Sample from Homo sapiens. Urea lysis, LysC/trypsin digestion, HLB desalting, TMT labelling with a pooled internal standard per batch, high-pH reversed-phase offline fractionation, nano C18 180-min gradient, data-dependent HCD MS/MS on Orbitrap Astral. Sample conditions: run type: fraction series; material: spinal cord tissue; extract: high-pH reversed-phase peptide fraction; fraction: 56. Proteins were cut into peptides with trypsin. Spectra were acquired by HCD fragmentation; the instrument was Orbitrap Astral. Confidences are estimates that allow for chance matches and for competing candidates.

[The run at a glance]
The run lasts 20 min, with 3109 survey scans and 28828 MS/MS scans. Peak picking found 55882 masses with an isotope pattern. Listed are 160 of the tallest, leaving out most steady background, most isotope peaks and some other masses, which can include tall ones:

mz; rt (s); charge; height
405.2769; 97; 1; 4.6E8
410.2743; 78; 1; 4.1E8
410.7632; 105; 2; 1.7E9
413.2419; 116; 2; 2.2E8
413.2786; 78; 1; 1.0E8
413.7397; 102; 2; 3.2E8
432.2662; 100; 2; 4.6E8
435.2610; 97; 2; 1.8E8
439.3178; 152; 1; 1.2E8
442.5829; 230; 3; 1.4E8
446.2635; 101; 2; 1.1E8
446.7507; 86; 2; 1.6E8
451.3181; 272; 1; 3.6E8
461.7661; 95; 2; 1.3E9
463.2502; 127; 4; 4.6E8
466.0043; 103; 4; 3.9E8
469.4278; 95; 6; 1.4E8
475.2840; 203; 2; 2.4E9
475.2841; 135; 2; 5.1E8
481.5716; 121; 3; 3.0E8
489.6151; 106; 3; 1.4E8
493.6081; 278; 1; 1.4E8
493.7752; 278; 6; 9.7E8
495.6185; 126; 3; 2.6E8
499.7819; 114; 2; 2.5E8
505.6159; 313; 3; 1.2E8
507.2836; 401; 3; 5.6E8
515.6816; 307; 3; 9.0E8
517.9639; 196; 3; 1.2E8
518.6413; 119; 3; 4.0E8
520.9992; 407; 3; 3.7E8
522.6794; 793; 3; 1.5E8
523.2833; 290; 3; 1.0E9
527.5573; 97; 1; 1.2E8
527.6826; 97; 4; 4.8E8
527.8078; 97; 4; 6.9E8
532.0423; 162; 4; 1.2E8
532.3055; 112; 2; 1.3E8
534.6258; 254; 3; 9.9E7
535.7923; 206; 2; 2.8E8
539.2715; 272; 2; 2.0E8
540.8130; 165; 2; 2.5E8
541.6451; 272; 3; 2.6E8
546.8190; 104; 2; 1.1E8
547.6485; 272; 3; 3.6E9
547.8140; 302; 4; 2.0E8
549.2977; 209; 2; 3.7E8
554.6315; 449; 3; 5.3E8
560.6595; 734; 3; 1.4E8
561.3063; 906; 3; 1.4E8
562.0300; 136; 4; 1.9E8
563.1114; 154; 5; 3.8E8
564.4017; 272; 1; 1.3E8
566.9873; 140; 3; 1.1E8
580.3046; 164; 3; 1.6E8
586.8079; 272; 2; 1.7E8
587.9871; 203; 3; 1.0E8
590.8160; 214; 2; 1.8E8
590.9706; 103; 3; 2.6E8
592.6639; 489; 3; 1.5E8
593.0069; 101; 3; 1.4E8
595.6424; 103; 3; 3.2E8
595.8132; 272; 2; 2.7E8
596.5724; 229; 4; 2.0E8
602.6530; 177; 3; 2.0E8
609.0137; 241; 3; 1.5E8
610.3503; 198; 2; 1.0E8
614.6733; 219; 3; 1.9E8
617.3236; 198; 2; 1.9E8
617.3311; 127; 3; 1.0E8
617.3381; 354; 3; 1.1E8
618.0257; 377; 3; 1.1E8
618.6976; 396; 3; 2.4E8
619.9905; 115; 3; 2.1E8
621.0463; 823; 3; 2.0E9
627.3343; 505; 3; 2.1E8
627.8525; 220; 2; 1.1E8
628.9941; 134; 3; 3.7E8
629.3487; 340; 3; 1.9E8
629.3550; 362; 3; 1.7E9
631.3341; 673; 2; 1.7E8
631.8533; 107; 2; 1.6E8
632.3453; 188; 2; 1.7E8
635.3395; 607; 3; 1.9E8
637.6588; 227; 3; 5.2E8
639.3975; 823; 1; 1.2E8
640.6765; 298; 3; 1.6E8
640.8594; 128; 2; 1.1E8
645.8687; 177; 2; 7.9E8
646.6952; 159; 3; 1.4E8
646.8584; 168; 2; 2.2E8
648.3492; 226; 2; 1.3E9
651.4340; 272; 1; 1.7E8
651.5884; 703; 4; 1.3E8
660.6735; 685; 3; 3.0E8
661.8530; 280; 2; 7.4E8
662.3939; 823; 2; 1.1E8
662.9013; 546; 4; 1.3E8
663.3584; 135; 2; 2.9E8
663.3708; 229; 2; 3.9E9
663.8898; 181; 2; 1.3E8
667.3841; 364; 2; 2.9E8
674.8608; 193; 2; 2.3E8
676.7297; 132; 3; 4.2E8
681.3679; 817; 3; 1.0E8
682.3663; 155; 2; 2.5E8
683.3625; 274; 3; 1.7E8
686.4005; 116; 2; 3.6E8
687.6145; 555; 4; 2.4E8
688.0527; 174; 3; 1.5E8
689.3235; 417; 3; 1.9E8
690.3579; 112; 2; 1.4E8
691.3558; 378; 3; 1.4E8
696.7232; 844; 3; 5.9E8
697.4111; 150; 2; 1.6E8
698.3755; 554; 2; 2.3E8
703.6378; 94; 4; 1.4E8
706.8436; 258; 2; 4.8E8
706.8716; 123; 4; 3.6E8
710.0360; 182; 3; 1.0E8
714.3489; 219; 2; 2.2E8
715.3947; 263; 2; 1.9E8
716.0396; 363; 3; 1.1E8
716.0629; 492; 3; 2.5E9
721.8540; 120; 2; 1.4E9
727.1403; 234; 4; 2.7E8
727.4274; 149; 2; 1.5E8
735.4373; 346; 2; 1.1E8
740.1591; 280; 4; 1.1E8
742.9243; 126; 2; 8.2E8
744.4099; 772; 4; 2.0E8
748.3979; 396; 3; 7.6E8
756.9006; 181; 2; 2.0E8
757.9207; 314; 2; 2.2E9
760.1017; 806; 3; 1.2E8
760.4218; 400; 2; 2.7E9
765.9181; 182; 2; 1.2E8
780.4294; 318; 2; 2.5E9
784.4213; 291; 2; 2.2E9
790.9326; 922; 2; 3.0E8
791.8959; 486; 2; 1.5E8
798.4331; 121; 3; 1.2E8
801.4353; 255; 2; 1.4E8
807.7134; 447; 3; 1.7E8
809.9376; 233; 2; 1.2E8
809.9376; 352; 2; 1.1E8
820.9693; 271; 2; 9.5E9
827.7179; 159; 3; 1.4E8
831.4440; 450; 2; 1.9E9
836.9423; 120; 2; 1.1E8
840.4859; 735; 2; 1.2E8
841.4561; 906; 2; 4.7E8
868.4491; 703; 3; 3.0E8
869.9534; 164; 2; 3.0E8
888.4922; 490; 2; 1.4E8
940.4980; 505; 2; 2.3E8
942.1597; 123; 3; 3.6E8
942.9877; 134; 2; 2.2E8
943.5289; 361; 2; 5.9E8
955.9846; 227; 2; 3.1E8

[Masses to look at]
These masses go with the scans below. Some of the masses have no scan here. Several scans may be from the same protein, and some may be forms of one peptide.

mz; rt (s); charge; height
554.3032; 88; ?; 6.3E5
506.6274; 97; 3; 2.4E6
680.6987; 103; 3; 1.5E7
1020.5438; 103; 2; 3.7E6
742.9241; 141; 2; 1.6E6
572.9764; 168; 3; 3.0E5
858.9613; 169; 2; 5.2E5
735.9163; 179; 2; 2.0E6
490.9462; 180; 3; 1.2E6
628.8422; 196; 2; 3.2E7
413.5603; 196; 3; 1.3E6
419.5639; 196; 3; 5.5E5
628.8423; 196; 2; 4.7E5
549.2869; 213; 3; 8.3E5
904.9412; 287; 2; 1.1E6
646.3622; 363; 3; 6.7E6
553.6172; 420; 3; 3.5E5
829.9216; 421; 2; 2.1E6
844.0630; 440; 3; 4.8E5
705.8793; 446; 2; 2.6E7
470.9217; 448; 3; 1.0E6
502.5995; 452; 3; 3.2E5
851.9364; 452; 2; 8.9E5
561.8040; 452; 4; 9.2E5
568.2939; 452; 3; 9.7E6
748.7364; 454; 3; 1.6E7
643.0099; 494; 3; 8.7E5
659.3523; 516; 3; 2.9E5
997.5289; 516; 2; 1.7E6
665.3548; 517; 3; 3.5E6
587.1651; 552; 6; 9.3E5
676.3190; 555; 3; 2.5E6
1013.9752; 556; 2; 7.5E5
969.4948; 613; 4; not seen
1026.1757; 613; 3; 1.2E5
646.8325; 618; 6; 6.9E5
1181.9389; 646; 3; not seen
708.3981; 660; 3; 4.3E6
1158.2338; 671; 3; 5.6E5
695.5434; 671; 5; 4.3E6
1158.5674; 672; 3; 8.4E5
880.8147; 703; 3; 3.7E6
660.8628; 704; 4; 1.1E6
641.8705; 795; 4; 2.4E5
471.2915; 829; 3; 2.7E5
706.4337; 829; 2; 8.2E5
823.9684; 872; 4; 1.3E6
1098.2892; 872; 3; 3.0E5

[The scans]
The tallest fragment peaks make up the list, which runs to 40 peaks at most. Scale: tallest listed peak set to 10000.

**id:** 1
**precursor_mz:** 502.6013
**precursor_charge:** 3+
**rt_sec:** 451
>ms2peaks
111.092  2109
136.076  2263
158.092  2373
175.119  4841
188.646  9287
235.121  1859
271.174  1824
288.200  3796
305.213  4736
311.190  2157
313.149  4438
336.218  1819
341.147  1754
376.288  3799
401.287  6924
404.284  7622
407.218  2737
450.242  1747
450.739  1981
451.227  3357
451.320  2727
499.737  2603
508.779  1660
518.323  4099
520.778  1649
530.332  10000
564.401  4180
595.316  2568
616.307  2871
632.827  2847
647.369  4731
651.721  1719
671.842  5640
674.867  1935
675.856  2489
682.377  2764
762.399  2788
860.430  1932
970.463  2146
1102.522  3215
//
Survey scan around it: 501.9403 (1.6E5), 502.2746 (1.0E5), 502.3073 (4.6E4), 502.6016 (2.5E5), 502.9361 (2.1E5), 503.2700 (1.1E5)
Fragment ions: y1 = 175.119, y2 = 288.200, y3 = 401.287, y4 = 530.332, y9 = 1102.522, b1 = 404.284, b2 = 518.323, b3 = 647.369, b4 = 762.399, y1-NH3 = 158.092, y2-NH3 = 271.174, y8-H2O = 970.463, a1 = 376.288, whole tag = 305.213
Candidate peptides: {"(+304.21)-VNEDT(-18.01)MELIR": 0.40, "(+304.21)-VNEDT(-18.01)MELLR": 0.40, "anything else": 0.20}
These differ only by I and L, which have the same mass.

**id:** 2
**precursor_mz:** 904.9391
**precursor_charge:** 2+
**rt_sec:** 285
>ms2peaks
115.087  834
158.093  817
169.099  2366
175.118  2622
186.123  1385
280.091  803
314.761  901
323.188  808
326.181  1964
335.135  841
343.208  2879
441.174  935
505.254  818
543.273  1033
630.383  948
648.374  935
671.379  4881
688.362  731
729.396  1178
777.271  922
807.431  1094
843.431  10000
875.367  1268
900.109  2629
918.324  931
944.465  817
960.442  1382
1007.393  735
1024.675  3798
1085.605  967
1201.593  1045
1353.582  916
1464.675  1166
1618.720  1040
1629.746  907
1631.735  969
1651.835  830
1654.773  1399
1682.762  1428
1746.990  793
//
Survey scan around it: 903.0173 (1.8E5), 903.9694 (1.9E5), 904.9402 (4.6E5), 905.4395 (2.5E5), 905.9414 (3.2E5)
Fragment ions: y1 = 175.118, y3 = 343.208, y7 = 671.379, y9 = 843.431, b3 = 688.362, b10 = 1353.582, y1-NH3 = 158.093, y3-NH3 = 326.181
Candidate peptides: {"(+304.21)-GYYYN(+0.98)GDSAGLPAR": 0.80, "anything else": 0.20}

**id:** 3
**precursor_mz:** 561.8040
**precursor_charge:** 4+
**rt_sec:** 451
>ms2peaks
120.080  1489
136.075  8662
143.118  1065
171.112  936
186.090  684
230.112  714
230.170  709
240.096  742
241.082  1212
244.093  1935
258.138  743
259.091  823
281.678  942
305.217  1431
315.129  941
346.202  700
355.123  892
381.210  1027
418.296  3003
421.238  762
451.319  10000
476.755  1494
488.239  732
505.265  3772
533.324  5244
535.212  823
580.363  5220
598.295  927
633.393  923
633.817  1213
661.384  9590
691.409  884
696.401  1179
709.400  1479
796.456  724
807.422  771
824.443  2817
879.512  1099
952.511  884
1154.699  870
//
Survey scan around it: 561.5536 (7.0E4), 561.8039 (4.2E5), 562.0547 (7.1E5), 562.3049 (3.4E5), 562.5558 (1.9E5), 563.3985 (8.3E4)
Fragment ions: y1 = 451.319, y2 = 580.363, y3 = 709.400, y5 = 879.512, b1 = 418.296, b2 = 533.324, b3 = 661.384, b4 = 824.443, b5 = 952.511, y2-H2O++ = 281.678, y3-H2O++ = 346.202, b4-NH3 = 807.422, a3 = 633.393, a4 = 796.456, AV-CO internal = 143.118, AV internal = 171.112, EE-H2O internal = 241.082, DQ internal = 244.093, EE internal = 259.091, GADA internal = 315.129, DQYQ internal = 535.212, imm. Y = 136.075
Candidate peptides: {"(+304.21)-IDQYQGADAVGLEEK(+304.21)": 0.99}

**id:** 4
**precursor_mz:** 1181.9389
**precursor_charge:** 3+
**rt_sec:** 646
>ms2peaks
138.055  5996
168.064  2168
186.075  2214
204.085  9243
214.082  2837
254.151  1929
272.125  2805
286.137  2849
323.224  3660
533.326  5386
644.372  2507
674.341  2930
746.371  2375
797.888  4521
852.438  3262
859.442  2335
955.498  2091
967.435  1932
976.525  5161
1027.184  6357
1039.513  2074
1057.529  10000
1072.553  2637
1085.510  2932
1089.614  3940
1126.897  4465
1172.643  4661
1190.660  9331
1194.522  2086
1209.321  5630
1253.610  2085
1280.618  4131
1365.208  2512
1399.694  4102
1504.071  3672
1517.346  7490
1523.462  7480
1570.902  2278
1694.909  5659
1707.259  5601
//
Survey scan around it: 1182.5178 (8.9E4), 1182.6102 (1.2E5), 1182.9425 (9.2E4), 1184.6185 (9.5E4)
Fragment ions: y9 = 1057.529, y13 = 1399.694, b2 = 533.326, b6 = 976.525, b7 = 1089.614, b8 = 1190.660, y9-H2O = 1039.513, b8-H2O = 1172.643
Candidate peptides: {"(+304.21)-IDNTVEITPTSNGQVGTLGDAVPTEQLQGER": 0.60, "anything else": 0.40}

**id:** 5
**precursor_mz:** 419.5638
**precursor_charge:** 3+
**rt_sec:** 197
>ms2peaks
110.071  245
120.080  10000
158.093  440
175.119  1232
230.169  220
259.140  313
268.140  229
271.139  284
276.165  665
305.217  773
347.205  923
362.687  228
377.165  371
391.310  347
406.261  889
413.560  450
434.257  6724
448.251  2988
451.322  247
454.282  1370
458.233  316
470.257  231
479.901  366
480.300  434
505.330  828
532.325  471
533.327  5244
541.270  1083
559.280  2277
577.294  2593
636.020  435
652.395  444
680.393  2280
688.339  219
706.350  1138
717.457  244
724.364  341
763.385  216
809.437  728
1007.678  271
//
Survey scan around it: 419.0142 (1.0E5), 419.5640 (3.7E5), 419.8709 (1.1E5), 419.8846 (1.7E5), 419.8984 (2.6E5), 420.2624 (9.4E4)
Fragment ions: y1 = 175.119, y2 = 276.165, y3 = 347.205, y4 = 448.251, y5 = 577.294, y6 = 724.364, y6++ = 362.687, b1 = 434.257, b2 = 533.327, b3 = 680.393, b4 = 809.437, y1-NH3 = 158.093, y2-NH3 = 259.140, y5-H2O = 559.280, y6-H2O = 706.350, a1 = 406.261, a2 = 505.330, a3 = 652.395, parent-H2O+++ = 413.560, imm. F = 120.080, whole tag = 305.217
Candidate peptides: {"(+304.21)-EVFETATR": 0.99}

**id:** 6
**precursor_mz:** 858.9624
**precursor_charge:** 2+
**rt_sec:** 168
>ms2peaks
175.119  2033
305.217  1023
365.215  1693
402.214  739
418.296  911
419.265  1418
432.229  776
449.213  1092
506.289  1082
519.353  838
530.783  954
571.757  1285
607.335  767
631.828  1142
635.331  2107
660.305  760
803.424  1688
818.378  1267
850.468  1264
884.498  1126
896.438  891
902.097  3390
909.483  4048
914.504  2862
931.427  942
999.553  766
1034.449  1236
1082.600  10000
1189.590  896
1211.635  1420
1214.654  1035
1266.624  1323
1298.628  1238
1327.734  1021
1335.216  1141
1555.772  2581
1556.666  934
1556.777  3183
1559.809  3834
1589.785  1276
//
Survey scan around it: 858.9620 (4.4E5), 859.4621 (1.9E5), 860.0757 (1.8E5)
Fragment ions: y1 = 175.119, y8 = 914.504, y10 = 1082.600, y11 = 1211.635, b1 = 419.265, b2 = 506.289, b3 = 635.331, b5 = 803.424, b7 = 999.553, b9 = 1214.654, b10 = 1327.734, a3 = 607.335, whole tag = 305.217
Candidate peptides: {"(+304.21)-NSEPAPVSQLQSR": 0.99}

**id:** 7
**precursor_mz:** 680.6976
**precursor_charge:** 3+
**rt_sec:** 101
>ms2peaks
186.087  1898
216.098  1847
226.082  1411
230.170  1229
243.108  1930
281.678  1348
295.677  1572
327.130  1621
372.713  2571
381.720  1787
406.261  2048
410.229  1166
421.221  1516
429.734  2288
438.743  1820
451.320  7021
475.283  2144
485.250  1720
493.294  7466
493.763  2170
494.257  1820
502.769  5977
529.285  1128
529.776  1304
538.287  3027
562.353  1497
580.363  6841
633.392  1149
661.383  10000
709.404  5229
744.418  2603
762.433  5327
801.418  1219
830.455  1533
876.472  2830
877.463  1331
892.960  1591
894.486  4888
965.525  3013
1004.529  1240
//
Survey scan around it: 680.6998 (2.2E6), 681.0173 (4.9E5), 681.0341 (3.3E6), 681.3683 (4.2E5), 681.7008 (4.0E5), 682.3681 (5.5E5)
Fragment ions: y1 = 451.320, y2 = 580.363, y3 = 709.404, y5 = 894.486, y6 = 965.525, b1 = 406.261, b2 = 493.294, b4 = 661.383, b5 = 762.433, b6 = 876.472, b7 = 1004.529, y2-H2O++ = 281.678, y4-H2O++ = 410.229, y5-NH3 = 877.463, y5-H2O++ = 438.743, b2-H2O = 475.283, b5-H2O = 744.418, a3 = 562.353, a4 = 633.392, GQ internal = 186.087, TN internal = 216.098, NQ internal = 243.108
Candidate peptides: {"(+304.21)-TSPATNQAAGQEEK(+304.21)": 0.99}

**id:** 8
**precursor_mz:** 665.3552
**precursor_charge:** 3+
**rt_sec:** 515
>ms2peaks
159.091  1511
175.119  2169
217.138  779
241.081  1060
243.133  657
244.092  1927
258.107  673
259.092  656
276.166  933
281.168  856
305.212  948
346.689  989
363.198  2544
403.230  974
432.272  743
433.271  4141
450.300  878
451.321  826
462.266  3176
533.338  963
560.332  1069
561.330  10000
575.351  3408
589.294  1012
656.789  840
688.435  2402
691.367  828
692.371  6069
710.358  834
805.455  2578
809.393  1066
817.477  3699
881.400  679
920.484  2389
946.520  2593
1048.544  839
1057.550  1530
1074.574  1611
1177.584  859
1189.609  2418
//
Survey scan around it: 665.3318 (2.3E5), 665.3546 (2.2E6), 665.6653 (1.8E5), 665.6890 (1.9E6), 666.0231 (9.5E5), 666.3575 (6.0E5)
Fragment ions: y1 = 175.119, y2 = 276.166, y3 = 363.198, y4 = 462.266, y5 = 575.351, y6 = 688.435, y7 = 817.477, y8 = 946.520, y9 = 1074.574, y10 = 1189.609, b1 = 433.271, b2 = 561.330, b3 = 692.371, b4 = 805.455, b5 = 920.484, b6 = 1048.544, b7 = 1177.584, y9-NH3 = 1057.550, a2 = 533.338, EE-H2O internal = 241.081, EL internal = 243.133, DQ internal = 244.092, QE internal = 258.107, EE internal = 259.092, whole tag = 305.212
Candidate peptides: {"(+304.21)-QQMLDQEELLVSTR": 0.99}

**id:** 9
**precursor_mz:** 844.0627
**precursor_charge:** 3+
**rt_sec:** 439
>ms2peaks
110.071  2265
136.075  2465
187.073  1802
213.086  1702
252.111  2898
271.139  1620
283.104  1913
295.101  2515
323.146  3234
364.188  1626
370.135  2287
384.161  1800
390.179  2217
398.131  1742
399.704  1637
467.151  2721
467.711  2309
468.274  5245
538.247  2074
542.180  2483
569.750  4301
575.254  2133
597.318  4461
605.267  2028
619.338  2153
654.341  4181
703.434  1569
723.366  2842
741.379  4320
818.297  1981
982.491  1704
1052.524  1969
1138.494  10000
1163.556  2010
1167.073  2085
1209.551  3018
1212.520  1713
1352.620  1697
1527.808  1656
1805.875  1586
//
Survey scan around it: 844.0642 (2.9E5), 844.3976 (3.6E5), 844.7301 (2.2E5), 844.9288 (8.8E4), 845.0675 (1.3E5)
Fragment ions: y3 = 390.179, y5 = 575.254, b1 = 468.274, b2 = 597.318, b3 = 654.341, b4 = 741.379, b9 = 1138.494, b10 = 1209.551, b4-H2O = 723.366, EG internal = 187.073, NH internal = 252.111, AAQ internal = 271.139, D(-18.01)GGA internal = 283.104, ANH internal = 323.146, SLY internal = 364.188, imm. H = 110.071, imm. Y = 136.075
Candidate peptides: {"(+304.21)-YEGSGED(-18.01)GGAAAQSLYIANHAY": 0.20, "(+304.21)-YEGSGE(-18.01)DGGAAAQSLYIANHAY": 0.15, "anything else": 0.65}
The doubt is over which residue is modified.

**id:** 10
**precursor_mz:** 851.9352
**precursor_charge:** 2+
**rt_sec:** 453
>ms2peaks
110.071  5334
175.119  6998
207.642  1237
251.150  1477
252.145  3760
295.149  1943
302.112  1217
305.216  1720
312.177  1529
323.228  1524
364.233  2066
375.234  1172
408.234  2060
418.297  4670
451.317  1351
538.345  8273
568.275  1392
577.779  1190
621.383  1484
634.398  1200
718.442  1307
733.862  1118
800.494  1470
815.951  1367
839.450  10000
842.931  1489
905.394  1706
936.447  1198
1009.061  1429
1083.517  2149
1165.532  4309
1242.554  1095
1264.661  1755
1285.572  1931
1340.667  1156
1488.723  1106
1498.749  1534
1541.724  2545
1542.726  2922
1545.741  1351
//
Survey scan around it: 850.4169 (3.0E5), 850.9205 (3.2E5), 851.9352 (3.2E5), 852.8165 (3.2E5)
Fragment ions: y1 = 175.119, y2 = 312.177, y4 = 538.345, y6 = 839.450, y8 = 1083.517, y10 = 1285.572, b1 = 418.297, b7 = 1165.532, y2-NH3 = 295.149, y3-NH3 = 408.234, parent-H2O++ = 842.931, IH internal = 251.150, DW internal = 302.112, IIH internal = 364.233, imm. H = 110.071
Candidate peptides: {"(+304.21)-ISDEDWDIIHR": 0.99}

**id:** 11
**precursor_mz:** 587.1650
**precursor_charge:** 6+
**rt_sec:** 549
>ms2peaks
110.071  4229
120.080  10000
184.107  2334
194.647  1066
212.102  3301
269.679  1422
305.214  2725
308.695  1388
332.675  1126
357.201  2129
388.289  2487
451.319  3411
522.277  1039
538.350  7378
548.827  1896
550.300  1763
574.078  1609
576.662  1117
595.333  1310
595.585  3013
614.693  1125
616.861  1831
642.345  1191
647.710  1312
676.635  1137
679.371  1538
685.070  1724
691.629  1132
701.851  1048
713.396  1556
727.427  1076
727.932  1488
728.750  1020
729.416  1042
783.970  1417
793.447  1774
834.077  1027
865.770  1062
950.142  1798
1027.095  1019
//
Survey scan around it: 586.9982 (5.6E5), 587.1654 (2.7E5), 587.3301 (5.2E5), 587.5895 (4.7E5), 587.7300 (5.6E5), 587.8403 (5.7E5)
Fragment ions: y1 = 451.319, y2 = 538.350, y2++ = 269.679, b2 = 550.300, b4++ = 548.827, b7++ = 727.427, b8++ = 783.970, b12++ = 1027.095, b12+++ = 685.070, b13+++ = 728.750, b15+++ = 793.447, PN-CO internal = 184.107, PN internal = 212.102, imm. H = 110.071, imm. F = 120.080, whole tag = 305.214, b7++ iso1 = 727.932
Candidate peptides: {"(+304.21)-MNNK(+304.21)PLFLHHVIMHGIPNFESK(+304.21) via the M+2 peak": 0.85, "anything else": 0.15}

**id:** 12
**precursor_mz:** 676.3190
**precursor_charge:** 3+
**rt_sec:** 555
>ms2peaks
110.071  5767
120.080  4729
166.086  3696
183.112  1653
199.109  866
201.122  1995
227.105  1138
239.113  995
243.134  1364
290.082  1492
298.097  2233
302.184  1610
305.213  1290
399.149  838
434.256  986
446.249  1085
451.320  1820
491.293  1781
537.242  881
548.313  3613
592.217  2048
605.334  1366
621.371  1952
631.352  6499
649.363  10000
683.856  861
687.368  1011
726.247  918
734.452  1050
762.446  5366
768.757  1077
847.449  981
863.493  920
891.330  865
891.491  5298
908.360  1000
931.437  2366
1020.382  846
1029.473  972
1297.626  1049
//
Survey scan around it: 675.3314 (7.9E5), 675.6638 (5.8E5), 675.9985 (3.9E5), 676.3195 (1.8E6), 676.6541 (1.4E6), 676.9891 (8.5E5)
Fragment ions: y1 = 166.086, y4 = 592.217, y7 = 908.360, b1 = 491.293, b2 = 548.313, b3 = 649.363, b4 = 762.446, b5 = 891.491, b13++ = 931.437, y7-NH3 = 891.330, b3-H2O = 631.352, a3 = 621.371, a4 = 734.452, a5 = 863.493, TH internal = 239.113, IE internal = 243.134, C(+57.02)E internal = 290.082, HC(+57.02) internal = 298.097, imm. H = 110.071, imm. F = 120.080, whole tag = 305.213
Candidate peptides: {"(+304.21)-WGTIEVENTTHC(+57.02)EF": 0.99}

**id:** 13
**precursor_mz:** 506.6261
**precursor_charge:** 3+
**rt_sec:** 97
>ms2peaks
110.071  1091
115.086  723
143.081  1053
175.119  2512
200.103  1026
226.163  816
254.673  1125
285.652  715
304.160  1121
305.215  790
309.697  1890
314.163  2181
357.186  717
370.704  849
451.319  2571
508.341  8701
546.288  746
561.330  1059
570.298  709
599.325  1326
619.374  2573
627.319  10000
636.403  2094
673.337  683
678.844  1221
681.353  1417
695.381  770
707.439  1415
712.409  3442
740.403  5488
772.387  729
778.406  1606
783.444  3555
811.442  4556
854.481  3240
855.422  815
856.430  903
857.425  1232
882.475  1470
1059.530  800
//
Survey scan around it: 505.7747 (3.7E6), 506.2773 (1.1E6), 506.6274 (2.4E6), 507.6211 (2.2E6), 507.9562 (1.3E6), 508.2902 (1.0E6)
Fragment ions: y1 = 451.319, y1++ = 226.163, y2 = 508.341, y2++ = 254.673, y3 = 636.403, y4 = 707.439, b3 = 357.186, b5 = 570.298, b5++ = 285.652, b6 = 627.319, b6++ = 314.163, b7 = 740.403, b7++ = 370.704, b8 = 811.442, b9 = 882.475, y3-NH3 = 619.374, a6 = 599.325, a7 = 712.409, a8 = 783.444, a9 = 854.481, AA-CO internal = 115.086, AA internal = 143.081, AQ internal = 200.103, whole tag = 305.215
Candidate peptides: {"RAEVNGLAAQGK(+304.21)": 0.99}

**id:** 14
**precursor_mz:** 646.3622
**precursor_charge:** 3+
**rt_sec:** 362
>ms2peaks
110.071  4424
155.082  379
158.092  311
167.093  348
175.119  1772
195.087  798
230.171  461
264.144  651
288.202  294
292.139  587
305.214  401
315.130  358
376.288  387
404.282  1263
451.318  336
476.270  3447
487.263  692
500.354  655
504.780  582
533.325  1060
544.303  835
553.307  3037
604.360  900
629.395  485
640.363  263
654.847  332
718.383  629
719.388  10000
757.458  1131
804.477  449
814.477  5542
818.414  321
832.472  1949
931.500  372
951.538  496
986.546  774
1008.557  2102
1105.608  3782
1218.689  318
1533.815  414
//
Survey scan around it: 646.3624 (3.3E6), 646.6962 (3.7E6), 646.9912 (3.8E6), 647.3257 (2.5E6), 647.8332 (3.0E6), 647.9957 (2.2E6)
Fragment ions: y1 = 175.119, y2 = 288.202, y4 = 500.354, y5 = 629.395, y6 = 757.458, y7 = 814.477, y8 = 951.538, y8++ = 476.270, y9 = 1008.557, y9++ = 504.780, y10 = 1105.608, y10++ = 553.307, y11 = 1218.689, b1 = 404.282, b2 = 533.325, b3 = 604.360, b4 = 719.388, b5 = 832.472, b7 = 986.546, b10++ = 654.847, y1-NH3 = 158.092, y10-H2O++ = 544.303, a1 = 376.288, a5 = 804.477, parent-H2O+++ = 640.363, PG internal = 155.082, GH-CO internal = 167.093, GH internal = 195.087, PGH internal = 292.139, GQE internal = 315.130, imm. H = 110.071, whole tag = 305.214
Candidate peptides: {"(+304.21)-VEADIPGHGQEVLIR": 0.99}

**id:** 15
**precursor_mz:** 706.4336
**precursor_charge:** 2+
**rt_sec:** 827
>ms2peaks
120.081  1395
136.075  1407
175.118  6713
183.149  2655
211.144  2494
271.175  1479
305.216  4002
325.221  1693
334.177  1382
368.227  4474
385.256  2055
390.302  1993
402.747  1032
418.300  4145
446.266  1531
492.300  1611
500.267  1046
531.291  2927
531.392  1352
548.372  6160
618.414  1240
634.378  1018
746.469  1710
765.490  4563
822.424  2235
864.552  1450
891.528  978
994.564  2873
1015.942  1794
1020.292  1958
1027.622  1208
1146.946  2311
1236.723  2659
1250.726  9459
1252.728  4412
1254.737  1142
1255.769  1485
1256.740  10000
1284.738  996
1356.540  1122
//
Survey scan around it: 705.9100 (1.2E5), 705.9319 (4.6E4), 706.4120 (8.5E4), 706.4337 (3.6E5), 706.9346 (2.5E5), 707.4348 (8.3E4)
Fragment ions: y1 = 175.118, y3 = 385.256, y8 = 994.564, b1 = 418.300, b2 = 531.392, b3 = 618.414, b4 = 765.490, b5 = 864.552, b6 = 1027.622, y2-NH3 = 271.175, y3-NH3 = 368.227, y4-NH3 = 531.291, a1 = 390.302, SFV internal = 334.177, imm. F = 120.081, imm. Y = 136.075, whole tag = 305.216
Candidate peptides: {"(+304.21)-ILSFVYPIR": 0.99}

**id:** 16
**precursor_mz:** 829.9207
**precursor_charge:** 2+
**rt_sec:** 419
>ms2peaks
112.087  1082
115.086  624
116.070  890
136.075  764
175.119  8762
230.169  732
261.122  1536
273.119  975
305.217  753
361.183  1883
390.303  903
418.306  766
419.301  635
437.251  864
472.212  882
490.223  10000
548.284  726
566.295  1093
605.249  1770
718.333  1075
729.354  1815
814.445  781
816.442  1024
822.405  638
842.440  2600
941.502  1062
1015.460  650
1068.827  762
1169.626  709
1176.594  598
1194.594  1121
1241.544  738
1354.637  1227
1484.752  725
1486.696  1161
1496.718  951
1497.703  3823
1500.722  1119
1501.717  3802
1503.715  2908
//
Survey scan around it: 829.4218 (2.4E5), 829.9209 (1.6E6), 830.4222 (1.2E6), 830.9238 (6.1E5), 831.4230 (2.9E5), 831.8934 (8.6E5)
Fragment ions: y1 = 175.119, y3 = 361.183, y4 = 490.223, y5 = 605.249, y6 = 718.333, y10 = 1194.594, b2 = 566.295, b3 = 729.354, b4 = 842.440, b5 = 941.502, b7 = 1169.626, y2-NH3 = 273.119, y4-H2O = 472.212, y10-H2O = 1176.594, b2-H2O = 548.284, a1 = 437.251, a4 = 814.445, imm. R-NH3 = 112.087, imm. Y = 136.075
Candidate peptides: {"(+304.21)-C(+57.02)TYLVLDEADR": 0.99}

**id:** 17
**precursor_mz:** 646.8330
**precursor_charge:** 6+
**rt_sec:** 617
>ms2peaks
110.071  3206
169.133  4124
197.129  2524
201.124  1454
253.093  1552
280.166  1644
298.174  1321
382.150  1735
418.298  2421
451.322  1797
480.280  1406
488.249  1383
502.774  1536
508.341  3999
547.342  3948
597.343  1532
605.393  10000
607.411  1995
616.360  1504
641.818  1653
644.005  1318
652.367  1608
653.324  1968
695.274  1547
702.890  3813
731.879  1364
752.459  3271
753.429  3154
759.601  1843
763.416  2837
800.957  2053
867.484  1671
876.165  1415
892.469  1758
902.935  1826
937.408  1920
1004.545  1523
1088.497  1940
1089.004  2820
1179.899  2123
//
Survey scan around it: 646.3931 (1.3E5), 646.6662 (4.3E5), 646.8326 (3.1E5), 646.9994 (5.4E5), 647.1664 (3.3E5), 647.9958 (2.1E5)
Fragment ions: y1 = 451.322, y2 = 508.341, y3 = 605.393, y4 = 752.459, y5 = 867.484, y6 = 1004.545, y6++ = 502.774, y9++ = 652.367, y10++ = 702.890, y12++ = 800.957, b1 = 418.298, b2 = 547.342, b4 = 763.416, b5 = 892.469, b13++ = 902.935, b17++ = 1088.497, b3-H2O = 616.360, VP-CO internal = 169.133, VP internal = 197.129, VT internal = 201.124, HD internal = 253.093, PVT-H2O internal = 280.166, PVT internal = 298.174, imm. H = 110.071, b17++ iso1 = 1089.004
Candidate peptides: {"(+304.21)-LESEETM(+15.99)VLEAHDAQGDVPVTVTVHDFPGK(+304.21) via the M+1 peak": 0.98}

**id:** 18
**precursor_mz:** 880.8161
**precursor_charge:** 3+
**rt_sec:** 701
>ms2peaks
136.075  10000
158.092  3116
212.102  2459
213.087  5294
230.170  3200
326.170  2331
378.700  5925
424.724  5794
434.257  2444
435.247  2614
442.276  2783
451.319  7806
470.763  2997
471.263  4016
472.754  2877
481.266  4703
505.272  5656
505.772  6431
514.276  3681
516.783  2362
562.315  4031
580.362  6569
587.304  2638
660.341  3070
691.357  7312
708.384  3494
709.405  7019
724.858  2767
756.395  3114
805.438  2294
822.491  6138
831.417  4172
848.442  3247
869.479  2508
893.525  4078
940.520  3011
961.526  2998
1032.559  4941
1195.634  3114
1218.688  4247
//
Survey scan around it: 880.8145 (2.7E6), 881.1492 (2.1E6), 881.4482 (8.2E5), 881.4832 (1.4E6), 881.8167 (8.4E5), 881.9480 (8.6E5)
Fragment ions: y1 = 451.319, y2 = 580.362, y3 = 709.405, y4 = 822.491, y5 = 893.525, y8 = 1218.688, b1 = 434.257, b2 = 562.315, b3 = 691.357, b4 = 848.442, b4++ = 424.724, b5 = 961.526, b5++ = 481.266, b6 = 1032.559, b6++ = 516.783, b7 = 1195.634, b4-NH3 = 831.417, b5-NH3++ = 472.754, NP internal = 212.102, PD internal = 213.087, PDL internal = 326.170, imm. Y = 136.075
Candidate peptides: {"(+304.21)-EQER(+0.98)LAYINPDLALEEK(+304.21)": 0.90}

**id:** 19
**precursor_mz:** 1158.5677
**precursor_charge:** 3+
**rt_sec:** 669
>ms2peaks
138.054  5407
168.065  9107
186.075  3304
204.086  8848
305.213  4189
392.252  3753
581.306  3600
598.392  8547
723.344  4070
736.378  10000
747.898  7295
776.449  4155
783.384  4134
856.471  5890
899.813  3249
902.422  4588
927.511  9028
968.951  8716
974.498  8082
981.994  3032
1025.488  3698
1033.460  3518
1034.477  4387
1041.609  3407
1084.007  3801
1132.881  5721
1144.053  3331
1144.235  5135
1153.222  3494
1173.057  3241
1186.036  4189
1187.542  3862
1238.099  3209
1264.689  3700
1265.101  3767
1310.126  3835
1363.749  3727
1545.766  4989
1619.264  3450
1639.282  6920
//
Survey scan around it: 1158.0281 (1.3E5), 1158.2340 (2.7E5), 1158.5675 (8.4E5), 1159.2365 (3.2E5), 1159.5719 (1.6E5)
Fragment ions: y2 = 598.392, y4 = 856.471, y5 = 927.511, y8 = 1264.689, y9 = 1363.749, y10++ = 747.898, b1 = 392.252, b5 = 736.378, b7 = 974.498, b12++ = 723.344, y20-NH3++ = 1310.126, b21-NH3++ = 1265.101, whole tag = 305.213
Candidate peptides: {"(+304.21)-STAGDTHLGGEDFDN(+0.98)RMVSHLAEEFK(+304.21) via the M+1 peak": 0.85, "anything else": 0.15}

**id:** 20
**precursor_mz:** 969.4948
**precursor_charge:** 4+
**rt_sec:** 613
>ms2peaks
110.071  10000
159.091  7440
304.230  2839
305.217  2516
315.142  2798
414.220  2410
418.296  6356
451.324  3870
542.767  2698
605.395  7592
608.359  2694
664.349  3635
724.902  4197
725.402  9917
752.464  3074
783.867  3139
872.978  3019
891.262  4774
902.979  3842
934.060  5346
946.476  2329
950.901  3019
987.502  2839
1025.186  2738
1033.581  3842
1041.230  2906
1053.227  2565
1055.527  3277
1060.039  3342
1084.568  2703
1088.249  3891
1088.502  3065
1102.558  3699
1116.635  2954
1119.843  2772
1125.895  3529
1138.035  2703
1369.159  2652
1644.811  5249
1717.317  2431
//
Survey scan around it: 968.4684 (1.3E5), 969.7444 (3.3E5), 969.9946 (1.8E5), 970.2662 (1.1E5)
Fragment ions: y1 = 451.324, y3 = 605.395, y4 = 752.464, b1 = 418.296, b17++ = 1088.502, b18++ = 1138.035, y18-H2O++ = 1084.568, imm. H = 110.071
Candidate peptides: {"(+304.21)-LESEETM(+15.99)VLEAHDAQGDVPVTVTVHDFPGK(+304.21)": 0.60, "anything else": 0.40}

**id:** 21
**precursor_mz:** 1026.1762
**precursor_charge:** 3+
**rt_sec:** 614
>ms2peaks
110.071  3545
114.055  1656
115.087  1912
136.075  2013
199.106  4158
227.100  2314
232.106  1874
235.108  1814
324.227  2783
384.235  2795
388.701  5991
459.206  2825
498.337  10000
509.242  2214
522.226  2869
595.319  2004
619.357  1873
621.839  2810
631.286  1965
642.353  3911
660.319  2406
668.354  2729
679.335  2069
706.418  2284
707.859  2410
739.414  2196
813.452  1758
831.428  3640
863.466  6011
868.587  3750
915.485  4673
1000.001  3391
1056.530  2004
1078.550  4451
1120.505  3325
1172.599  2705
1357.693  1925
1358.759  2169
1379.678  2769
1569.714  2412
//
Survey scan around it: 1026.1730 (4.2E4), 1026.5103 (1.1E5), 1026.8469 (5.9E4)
Fragment ions: y4 = 498.337, y8 = 915.485, y9 = 1078.550, y12 = 1379.678, b5 = 863.466, b8++ = 621.839, b9 = 1357.693, b9++ = 679.335, b10++ = 707.859, b16++ = 1000.001, PLI internal = 324.227, imm. H = 110.071, imm. Y = 136.075
Candidate peptides: {"(+304.21)-IQGMEHLEN(+0.98)GPSVSVDYNTSDPLIR": 0.90}

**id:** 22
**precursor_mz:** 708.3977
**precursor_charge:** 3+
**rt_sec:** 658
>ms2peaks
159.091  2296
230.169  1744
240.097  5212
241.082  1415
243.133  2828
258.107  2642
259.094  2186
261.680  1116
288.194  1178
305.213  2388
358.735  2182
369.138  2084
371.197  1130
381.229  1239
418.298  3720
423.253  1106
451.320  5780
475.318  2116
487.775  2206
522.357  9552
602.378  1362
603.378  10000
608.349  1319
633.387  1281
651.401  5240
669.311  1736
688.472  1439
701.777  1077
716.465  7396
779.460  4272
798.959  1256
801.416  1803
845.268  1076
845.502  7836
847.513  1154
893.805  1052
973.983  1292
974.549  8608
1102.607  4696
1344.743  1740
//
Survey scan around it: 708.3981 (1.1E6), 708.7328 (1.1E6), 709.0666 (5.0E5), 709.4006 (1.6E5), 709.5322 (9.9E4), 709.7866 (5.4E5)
Fragment ions: y1 = 451.320, y2 = 522.357, y2++ = 261.680, y3 = 651.401, y4 = 779.460, b1 = 418.298, b2 = 475.318, b3 = 603.378, b4 = 716.465, b5 = 845.502, b6 = 974.549, b7 = 1102.607, b9 = 1344.743, y3-H2O = 633.387, y4-H2O++ = 381.229, a4 = 688.472, EQ-H2O internal = 240.097, EE-H2O internal = 241.082, LE internal = 243.133, EQ internal = 258.107, EE internal = 259.094, whole tag = 305.213
Candidate peptides: {"(+304.21)-IGQLEEQLEQEAK(+304.21)": 0.99}

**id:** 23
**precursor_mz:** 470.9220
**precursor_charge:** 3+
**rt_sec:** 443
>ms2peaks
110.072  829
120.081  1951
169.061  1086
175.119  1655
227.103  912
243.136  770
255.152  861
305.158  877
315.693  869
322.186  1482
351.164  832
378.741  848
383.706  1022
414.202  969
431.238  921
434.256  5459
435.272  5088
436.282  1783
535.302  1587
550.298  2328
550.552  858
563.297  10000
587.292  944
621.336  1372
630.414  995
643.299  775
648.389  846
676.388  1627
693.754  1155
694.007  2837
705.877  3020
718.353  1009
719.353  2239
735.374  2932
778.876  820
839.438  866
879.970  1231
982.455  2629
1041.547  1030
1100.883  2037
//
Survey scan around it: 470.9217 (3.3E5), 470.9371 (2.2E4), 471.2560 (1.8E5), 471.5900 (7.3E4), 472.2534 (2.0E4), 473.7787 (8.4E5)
Fragment ions: y1 = 175.119, y2 = 322.186, y3 = 435.272, y4 = 550.298, y5 = 621.336, y6 = 735.374, b1 = 434.256, b2 = 563.297, b3 = 676.388, y2-NH3 = 305.158, y6-NH3 = 718.353, a2 = 535.302, a3 = 648.389, parent++ = 705.877, EL internal = 243.136, imm. F = 120.081
Candidate peptides: {"(+304.21)-EELNADLFR": 0.99}

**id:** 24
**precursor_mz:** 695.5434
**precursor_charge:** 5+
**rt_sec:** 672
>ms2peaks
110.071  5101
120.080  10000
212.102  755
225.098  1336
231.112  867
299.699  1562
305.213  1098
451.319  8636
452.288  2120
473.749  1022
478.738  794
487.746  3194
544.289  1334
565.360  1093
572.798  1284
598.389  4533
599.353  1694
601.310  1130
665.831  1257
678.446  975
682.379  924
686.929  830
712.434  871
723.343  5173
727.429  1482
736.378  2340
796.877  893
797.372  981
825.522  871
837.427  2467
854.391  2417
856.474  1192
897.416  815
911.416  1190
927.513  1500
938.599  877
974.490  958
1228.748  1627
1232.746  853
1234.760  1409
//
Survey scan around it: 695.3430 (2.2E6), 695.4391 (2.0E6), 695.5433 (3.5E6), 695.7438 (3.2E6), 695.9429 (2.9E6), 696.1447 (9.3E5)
Fragment ions: y1 = 451.319, y2 = 598.389, y2++ = 299.699, y3 = 727.429, y4 = 856.474, y5 = 927.513, y9++ = 682.379, b5 = 736.378, b6 = 837.427, b7 = 974.490, b7++ = 487.746, b8++ = 544.289, b9++ = 572.798, b10++ = 601.310, b11++ = 665.831, b12++ = 723.343, b13++ = 796.877, b14++ = 854.391, b7-H2O++ = 478.738, SH internal = 225.098, imm. H = 110.071, imm. F = 120.080, whole tag = 305.213, b13++ iso1 = 797.372
Candidate peptides: {"(+304.21)-STAGDTHLGGEDFDN(+0.98)RMVSHLAEEFK(+304.21) via the M+1 peak": 0.85, "(+304.21)-STAGDTHLGGEDFDNRMVSHLAEEFK(+304.21) via the M+2 peak": 0.05}
A deamidated peptide is hard to tell from a heavier isotope of the unmodified one.

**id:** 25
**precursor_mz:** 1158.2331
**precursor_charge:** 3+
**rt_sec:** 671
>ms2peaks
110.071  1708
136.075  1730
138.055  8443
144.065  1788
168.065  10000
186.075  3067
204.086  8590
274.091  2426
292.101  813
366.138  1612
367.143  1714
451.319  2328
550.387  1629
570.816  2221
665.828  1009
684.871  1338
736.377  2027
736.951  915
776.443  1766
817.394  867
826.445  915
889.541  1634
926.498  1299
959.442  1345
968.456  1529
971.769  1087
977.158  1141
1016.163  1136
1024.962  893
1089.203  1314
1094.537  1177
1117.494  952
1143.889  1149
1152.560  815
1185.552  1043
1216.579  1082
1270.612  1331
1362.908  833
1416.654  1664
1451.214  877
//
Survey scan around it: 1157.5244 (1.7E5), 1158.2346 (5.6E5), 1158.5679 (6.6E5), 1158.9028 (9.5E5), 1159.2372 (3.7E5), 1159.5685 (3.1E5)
Fragment ions: y1 = 451.319, b5 = 736.377, b11++ = 665.828, parent-NH3+++ = 1152.560, imm. H = 110.071
Candidate peptides: {"(+304.21)-STAGDTHLGGEDFDN(+0.98)RMVSHLAEEFK(+304.21)": 0.55, "anything else": 0.45}

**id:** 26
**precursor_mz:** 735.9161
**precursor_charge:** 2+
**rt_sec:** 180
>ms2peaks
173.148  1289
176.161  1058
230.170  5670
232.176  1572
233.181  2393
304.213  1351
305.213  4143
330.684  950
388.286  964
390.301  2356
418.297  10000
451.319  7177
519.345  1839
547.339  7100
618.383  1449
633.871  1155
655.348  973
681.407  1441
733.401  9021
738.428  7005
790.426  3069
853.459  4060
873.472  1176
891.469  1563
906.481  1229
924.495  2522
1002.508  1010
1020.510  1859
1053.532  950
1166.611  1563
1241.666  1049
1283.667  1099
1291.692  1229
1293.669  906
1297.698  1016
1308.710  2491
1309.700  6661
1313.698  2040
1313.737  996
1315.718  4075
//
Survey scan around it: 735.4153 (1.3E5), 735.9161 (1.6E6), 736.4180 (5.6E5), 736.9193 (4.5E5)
Fragment ions: y1 = 451.319, y3 = 681.407, y4 = 738.428, y5 = 853.459, y6 = 924.495, y7 = 1053.532, b1 = 418.297, b2 = 547.339, b3 = 618.383, b4 = 733.401, b5 = 790.426, b6 = 891.469, b7 = 1020.510, y6-H2O = 906.481, b7-H2O = 1002.508, a1 = 390.301, a2 = 519.345, whole tag = 305.213
Candidate peptides: {"(+304.21)-LEADGTEK(+304.21)": 0.99}

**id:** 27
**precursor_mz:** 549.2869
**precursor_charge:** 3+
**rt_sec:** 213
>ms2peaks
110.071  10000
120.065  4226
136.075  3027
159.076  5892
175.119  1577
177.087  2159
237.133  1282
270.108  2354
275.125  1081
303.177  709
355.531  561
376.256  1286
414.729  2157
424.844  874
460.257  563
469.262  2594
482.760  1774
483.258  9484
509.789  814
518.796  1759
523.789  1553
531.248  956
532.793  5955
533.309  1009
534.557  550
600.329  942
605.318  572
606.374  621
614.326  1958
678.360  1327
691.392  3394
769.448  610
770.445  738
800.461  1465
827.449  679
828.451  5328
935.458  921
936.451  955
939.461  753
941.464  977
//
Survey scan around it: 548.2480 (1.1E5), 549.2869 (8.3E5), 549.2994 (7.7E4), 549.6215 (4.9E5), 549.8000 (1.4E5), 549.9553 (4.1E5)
Fragment ions: y1 = 120.065, y2 = 177.087, b4 = 691.392, b5 = 828.451, b5++ = 414.729, b6++ = 483.258, b7++ = 532.793, b8++ = 614.326, y2-H2O = 159.076, b7-H2O++ = 523.789, b8-H2O++ = 605.318, a5 = 800.461, HV internal = 237.133, HH internal = 275.125, imm. H = 110.071, imm. Y = 136.075
Candidate peptides: {"(+304.21)-ALSDHHVYLEGT": 0.99}

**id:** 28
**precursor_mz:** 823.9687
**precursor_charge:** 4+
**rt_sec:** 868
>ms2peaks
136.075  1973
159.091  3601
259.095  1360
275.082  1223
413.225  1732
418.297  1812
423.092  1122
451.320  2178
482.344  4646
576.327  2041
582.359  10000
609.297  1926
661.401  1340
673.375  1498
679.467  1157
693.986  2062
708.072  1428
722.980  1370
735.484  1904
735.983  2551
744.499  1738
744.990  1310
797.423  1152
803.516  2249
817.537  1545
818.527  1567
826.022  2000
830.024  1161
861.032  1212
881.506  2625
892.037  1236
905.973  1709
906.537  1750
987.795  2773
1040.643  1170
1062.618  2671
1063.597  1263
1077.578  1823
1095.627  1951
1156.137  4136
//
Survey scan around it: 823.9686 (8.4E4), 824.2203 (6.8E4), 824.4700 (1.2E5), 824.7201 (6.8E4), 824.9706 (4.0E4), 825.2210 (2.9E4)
Fragment ions: y1 = 451.320, y2 = 582.359, y5 = 881.506, b1 = 418.297, b3++ = 482.344, b9++ = 744.499, b10++ = 826.022, b9-H2O++ = 735.484, b9-NH3++ = 735.983, C(+57.02)N internal = 275.082, imm. Y = 136.075, imm. W = 159.091
Candidate peptides: {"(+304.21)-LLK(+304.21)PGGVLTYC(+57.02)NLTSWGELMK(+304.21)": 0.90}

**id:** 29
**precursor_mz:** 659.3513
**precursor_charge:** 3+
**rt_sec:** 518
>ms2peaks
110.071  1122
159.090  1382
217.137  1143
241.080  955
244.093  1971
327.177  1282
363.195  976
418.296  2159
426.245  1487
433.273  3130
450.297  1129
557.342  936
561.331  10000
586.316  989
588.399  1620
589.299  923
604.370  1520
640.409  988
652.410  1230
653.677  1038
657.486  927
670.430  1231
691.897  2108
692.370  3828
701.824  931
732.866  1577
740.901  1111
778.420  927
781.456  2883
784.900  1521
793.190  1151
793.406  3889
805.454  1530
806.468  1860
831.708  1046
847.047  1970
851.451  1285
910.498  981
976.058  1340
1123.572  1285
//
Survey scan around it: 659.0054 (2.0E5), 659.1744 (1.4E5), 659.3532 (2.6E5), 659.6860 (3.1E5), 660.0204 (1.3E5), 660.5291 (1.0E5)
Fragment ions: y5 = 557.342, y6 = 670.430, b1 = 433.273, b2 = 561.331, b3 = 692.370, b4 = 805.454, y3-H2O = 327.177, y4-H2O = 426.245, y6-H2O = 652.410, y7-H2O = 781.456, y8-H2O = 910.498, parent-NH3+++ = 653.677, DQ internal = 244.093
Candidate peptides: {"(+304.21)-QQMLDQEELLVST(-18.01)R": 0.20, "(+304.21)-QQMLDQEELLVS(-18.01)TR": 0.15, "anything else": 0.65}
The doubt is over which residue is modified.

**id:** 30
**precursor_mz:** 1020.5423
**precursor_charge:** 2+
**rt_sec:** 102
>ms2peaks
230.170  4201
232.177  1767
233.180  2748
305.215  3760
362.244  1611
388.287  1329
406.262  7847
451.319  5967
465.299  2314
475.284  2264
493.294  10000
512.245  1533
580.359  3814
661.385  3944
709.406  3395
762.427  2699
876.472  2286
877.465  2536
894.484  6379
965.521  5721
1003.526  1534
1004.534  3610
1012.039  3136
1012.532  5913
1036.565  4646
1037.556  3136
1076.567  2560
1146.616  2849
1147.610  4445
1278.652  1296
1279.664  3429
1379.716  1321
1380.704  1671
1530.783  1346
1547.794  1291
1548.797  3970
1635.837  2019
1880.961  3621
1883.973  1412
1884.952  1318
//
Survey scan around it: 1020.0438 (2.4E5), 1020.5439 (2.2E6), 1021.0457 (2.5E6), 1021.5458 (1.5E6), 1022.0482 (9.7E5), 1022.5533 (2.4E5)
The same neutral mass as scan 7, at another charge and at about the same time. Recurring here: scan 7's b5, b6, b7, y1, y2, y3, y5 and y6.
Fragment ions: y1 = 451.319, y2 = 580.359, y3 = 709.406, y5 = 894.484, y6 = 965.521, y7 = 1036.565, y9 = 1278.652, y10 = 1379.716, y12 = 1547.794, b1 = 406.262, b2 = 493.294, b4 = 661.385, b5 = 762.427, b6 = 876.472, b7 = 1004.534, b9 = 1146.616, y5-NH3 = 877.465, y12-NH3 = 1530.783, b2-H2O = 475.284, a2 = 465.299, parent-NH3++ = 1012.039, PATNQ internal = 512.245, whole tag = 305.215, parent-NH3++ iso1 = 1012.532
Candidate peptides: {"(+304.21)-TSPATNQAAGQEEK(+304.21)": 0.99}

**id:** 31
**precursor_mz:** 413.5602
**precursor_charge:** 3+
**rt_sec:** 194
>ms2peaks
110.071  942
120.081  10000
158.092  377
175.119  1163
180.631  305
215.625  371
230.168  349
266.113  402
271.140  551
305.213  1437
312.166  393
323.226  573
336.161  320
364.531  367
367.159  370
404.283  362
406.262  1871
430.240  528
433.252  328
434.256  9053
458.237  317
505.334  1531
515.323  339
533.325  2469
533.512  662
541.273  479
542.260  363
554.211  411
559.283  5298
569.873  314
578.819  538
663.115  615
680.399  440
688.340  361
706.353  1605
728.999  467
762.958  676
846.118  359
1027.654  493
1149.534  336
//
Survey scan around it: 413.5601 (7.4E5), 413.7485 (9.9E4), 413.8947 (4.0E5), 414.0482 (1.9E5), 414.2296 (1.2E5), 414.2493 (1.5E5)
Relative to scan 5, this peptide measures about 18.01 Da lighter. Shared peaks include scan 5's b1, b2, b3 and y1. Shifted by that mass: that scan's y4 to 430.240, y5 to 559.283, y6 to 706.353.
Fragment ions: y1 = 175.119, y4 = 430.240, y4++ = 215.625, y5 = 559.283, y6 = 706.353, b1 = 434.256, b2 = 533.325, b3 = 680.399, y1-NH3 = 158.092, y3-NH3 = 312.166, y5-H2O = 541.273, y5-NH3 = 542.260, y5-H2O++ = 271.140, y6-H2O = 688.340, a1 = 406.262, a2 = 505.334, imm. F = 120.081, whole tag = 305.213
Candidate peptides: {"(+304.21)-EVFETAT(-18.01)R": 0.80, "(+304.21)-EVFET(-18.01)ATR": 0.05}
The doubt is over which residue is modified.

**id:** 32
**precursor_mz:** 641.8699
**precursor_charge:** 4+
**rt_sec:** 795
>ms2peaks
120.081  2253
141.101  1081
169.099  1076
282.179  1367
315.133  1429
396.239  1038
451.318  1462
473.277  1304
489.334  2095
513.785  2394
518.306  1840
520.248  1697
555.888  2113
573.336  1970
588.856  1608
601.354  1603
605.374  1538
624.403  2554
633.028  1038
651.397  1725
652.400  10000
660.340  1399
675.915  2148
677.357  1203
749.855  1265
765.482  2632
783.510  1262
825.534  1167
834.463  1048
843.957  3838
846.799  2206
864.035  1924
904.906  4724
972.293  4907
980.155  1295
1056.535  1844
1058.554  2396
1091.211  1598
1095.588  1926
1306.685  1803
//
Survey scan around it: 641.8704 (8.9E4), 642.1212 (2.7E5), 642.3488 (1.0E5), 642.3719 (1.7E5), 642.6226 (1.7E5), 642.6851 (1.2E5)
Fragment ions: y5 = 677.357, y8 = 1056.535, y10 = 1306.685, y14++ = 843.957, b2 = 489.334, b3 = 652.400, b4 = 765.482, y5-NH3 = 660.340, y8-NH3++ = 520.248, a3 = 624.403, LPA internal = 282.179, PAIVH internal = 518.306
Candidate peptides: {"(+304.21)-LAYLLPAIVHINHQPYLER": 0.80, "anything else": 0.20}

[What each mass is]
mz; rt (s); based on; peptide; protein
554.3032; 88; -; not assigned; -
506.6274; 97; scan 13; RAEVNGLAAQGK(+304.21); ALDOC
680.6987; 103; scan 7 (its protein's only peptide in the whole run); (+304.21)-TSPATNQAAGQEEK(+304.21); PCP4L1 (rests on one peptide)
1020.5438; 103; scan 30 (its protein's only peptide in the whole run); (+304.21)-TSPATNQAAGQEEK(+304.21); PCP4L1 (rests on one peptide)
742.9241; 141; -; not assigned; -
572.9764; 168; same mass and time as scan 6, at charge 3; (+304.21)-NSEPAPVSQLQSR; SEPTIN9
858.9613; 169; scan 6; (+304.21)-NSEPAPVSQLQSR; SEPTIN9
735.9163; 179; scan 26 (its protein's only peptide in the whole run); (+304.21)-LEADGTEK(+304.21); EXOC2 (rests on one peptide)
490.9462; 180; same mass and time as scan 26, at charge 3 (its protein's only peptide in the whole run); (+304.21)-LEADGTEK(+304.21); EXOC2 (rests on one peptide)
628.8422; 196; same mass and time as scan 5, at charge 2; (+304.21)-EVFETATR; RHOB
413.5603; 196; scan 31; (+304.21)-EVFETAT(-18.01)R (site uncertain); RHOB
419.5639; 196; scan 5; (+304.21)-EVFETATR; RHOB
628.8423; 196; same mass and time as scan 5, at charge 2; (+304.21)-EVFETATR; RHOB
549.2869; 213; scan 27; (+304.21)-ALSDHHVYLEGT; ALDOC
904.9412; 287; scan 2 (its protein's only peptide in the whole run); (+304.21)-GYYYN(+0.98)GDSAGLPAR (uncertain); ATG7, if the peptide is right (rests on one peptide)
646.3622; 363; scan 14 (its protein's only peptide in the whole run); (+304.21)-VEADIPGHGQEVLIR; MB (rests on one peptide)
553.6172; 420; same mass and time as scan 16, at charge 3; (+304.21)-C(+57.02)TYLVLDEADR; DDX17
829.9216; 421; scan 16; (+304.21)-C(+57.02)TYLVLDEADR; DDX17
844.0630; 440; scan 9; (+304.21)-YEGSGED(-18.01)GGAAAQSLYIANHAY (only a guess); ALDOC, if the peptide is right
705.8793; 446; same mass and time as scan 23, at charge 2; (+304.21)-EELNADLFR; HSPA2 (or a close relative)
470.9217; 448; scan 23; (+304.21)-EELNADLFR; HSPA2 (or a close relative)
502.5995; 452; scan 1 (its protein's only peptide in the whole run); (+304.21)-VNEDT(-18.01)MELIR (I or L uncertain); SLC27A4 (or a close relative) (rests on one peptide)
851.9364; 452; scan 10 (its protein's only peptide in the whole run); (+304.21)-ISDEDWDIIHR; HSD17B4 (rests on one peptide)
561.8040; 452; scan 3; (+304.21)-IDQYQGADAVGLEEK(+304.21); TXNL1
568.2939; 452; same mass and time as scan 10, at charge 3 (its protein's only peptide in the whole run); (+304.21)-ISDEDWDIIHR; HSD17B4 (rests on one peptide)
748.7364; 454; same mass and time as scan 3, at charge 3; (+304.21)-IDQYQGADAVGLEEK(+304.21); TXNL1
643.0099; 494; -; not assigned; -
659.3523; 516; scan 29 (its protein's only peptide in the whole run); (+304.21)-QQMLDQEELLVST(-18.01)R (only a guess); KIF5A, if the peptide is right (rests on one peptide)
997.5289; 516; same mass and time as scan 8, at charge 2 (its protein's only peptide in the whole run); (+304.21)-QQMLDQEELLVSTR; KIF5A (rests on one peptide)
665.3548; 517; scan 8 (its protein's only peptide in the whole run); (+304.21)-QQMLDQEELLVSTR; KIF5A (rests on one peptide)
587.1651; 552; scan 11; (+304.21)-MNNK(+304.21)PLFLHHVIMHGIPNFESK(+304.21) via the M+2 peak; TNS1
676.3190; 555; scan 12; (+304.21)-WGTIEVENTTHC(+57.02)EF; SEPTIN9
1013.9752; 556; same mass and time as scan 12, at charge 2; (+304.21)-WGTIEVENTTHC(+57.02)EF; SEPTIN9
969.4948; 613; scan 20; (+304.21)-LESEETM(+15.99)VLEAHDAQGDVPVTVTVHDFPGK(+304.21) (uncertain); C3, if the peptide is right
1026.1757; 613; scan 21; (+304.21)-IQGMEHLEN(+0.98)GPSVSVDYNTSDPLIR; TNS1
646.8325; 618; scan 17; (+304.21)-LESEETM(+15.99)VLEAHDAQGDVPVTVTVHDFPGK(+304.21) via the M+1 peak; C3
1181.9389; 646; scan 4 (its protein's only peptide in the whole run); (+304.21)-IDNTVEITPTSNGQVGTLGDAVPTEQLQGER (uncertain); SLC22A17, if the peptide is right (rests on one peptide)
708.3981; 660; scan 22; (+304.21)-IGQLEEQLEQEAK(+304.21); MYH10
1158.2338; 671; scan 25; (+304.21)-STAGDTHLGGEDFDN(+0.98)RMVSHLAEEFK(+304.21) (uncertain); HSPA2, if the peptide is right
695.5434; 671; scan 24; (+304.21)-STAGDTHLGGEDFDN(+0.98)RMVSHLAEEFK(+304.21) via the M+1 peak; HSPA2
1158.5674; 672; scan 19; (+304.21)-STAGDTHLGGEDFDN(+0.98)RMVSHLAEEFK(+304.21) via the M+1 peak; HSPA2
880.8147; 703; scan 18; (+304.21)-EQER(+0.98)LAYINPDLALEEK(+304.21); STIP1
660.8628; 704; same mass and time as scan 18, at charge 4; (+304.21)-EQER(+0.98)LAYINPDLALEEK(+304.21); STIP1
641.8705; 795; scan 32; (+304.21)-LAYLLPAIVHINHQPYLER (uncertain); DDX17, if the peptide is right
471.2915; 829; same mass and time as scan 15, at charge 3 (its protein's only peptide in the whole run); (+304.21)-ILSFVYPIR; SLC27A4 (rests on one peptide)
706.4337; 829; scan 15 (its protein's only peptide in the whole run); (+304.21)-ILSFVYPIR; SLC27A4 (rests on one peptide)
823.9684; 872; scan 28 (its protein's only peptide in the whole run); (+304.21)-LLK(+304.21)PGGVLTYC(+57.02)NLTSWGELMK(+304.21); GAMT (rests on one peptide)
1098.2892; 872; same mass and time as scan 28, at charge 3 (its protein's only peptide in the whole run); (+304.21)-LLK(+304.21)PGGVLTYC(+57.02)NLTSWGELMK(+304.21); GAMT (rests on one peptide)

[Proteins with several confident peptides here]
- Scans 1 and 15: 2 peptides of Long-chain fatty acid transport protein 4 (SLC27A4, Q6P1M0). These scans cover residues 409-417 and 421-430 of its 643 residues. 1 of the peptides could also come from a close relative.
- Scans 6 and 12: 2 peptides of Septin-9 (SEPTIN9, Q9UHD8). These scans cover residues 210-222 and 520-533 of its 586 residues.
- Scans 11 and 21: 2 peptides of Tensin-1 (TNS1, Q9HBL0). These scans cover residues 304-325 and 436-460 of its 1839 residues.
- Scans 13 and 27: 2 peptides of Fructose-bisphosphate aldolase C (ALDOC, P09972). These scans cover residues 216-227 and 331-342 of its 364 residues. Scan 9 may belong here too.
- Scans 19, 23 and 24: 2 peptides of Heat shock-related 70 kDa protein 2 (HSPA2, P54652). These scans cover residues 224-249 and 306-314 of its 639 residues. 1 of the peptides could also come from a close relative. Scan 25 may belong here too.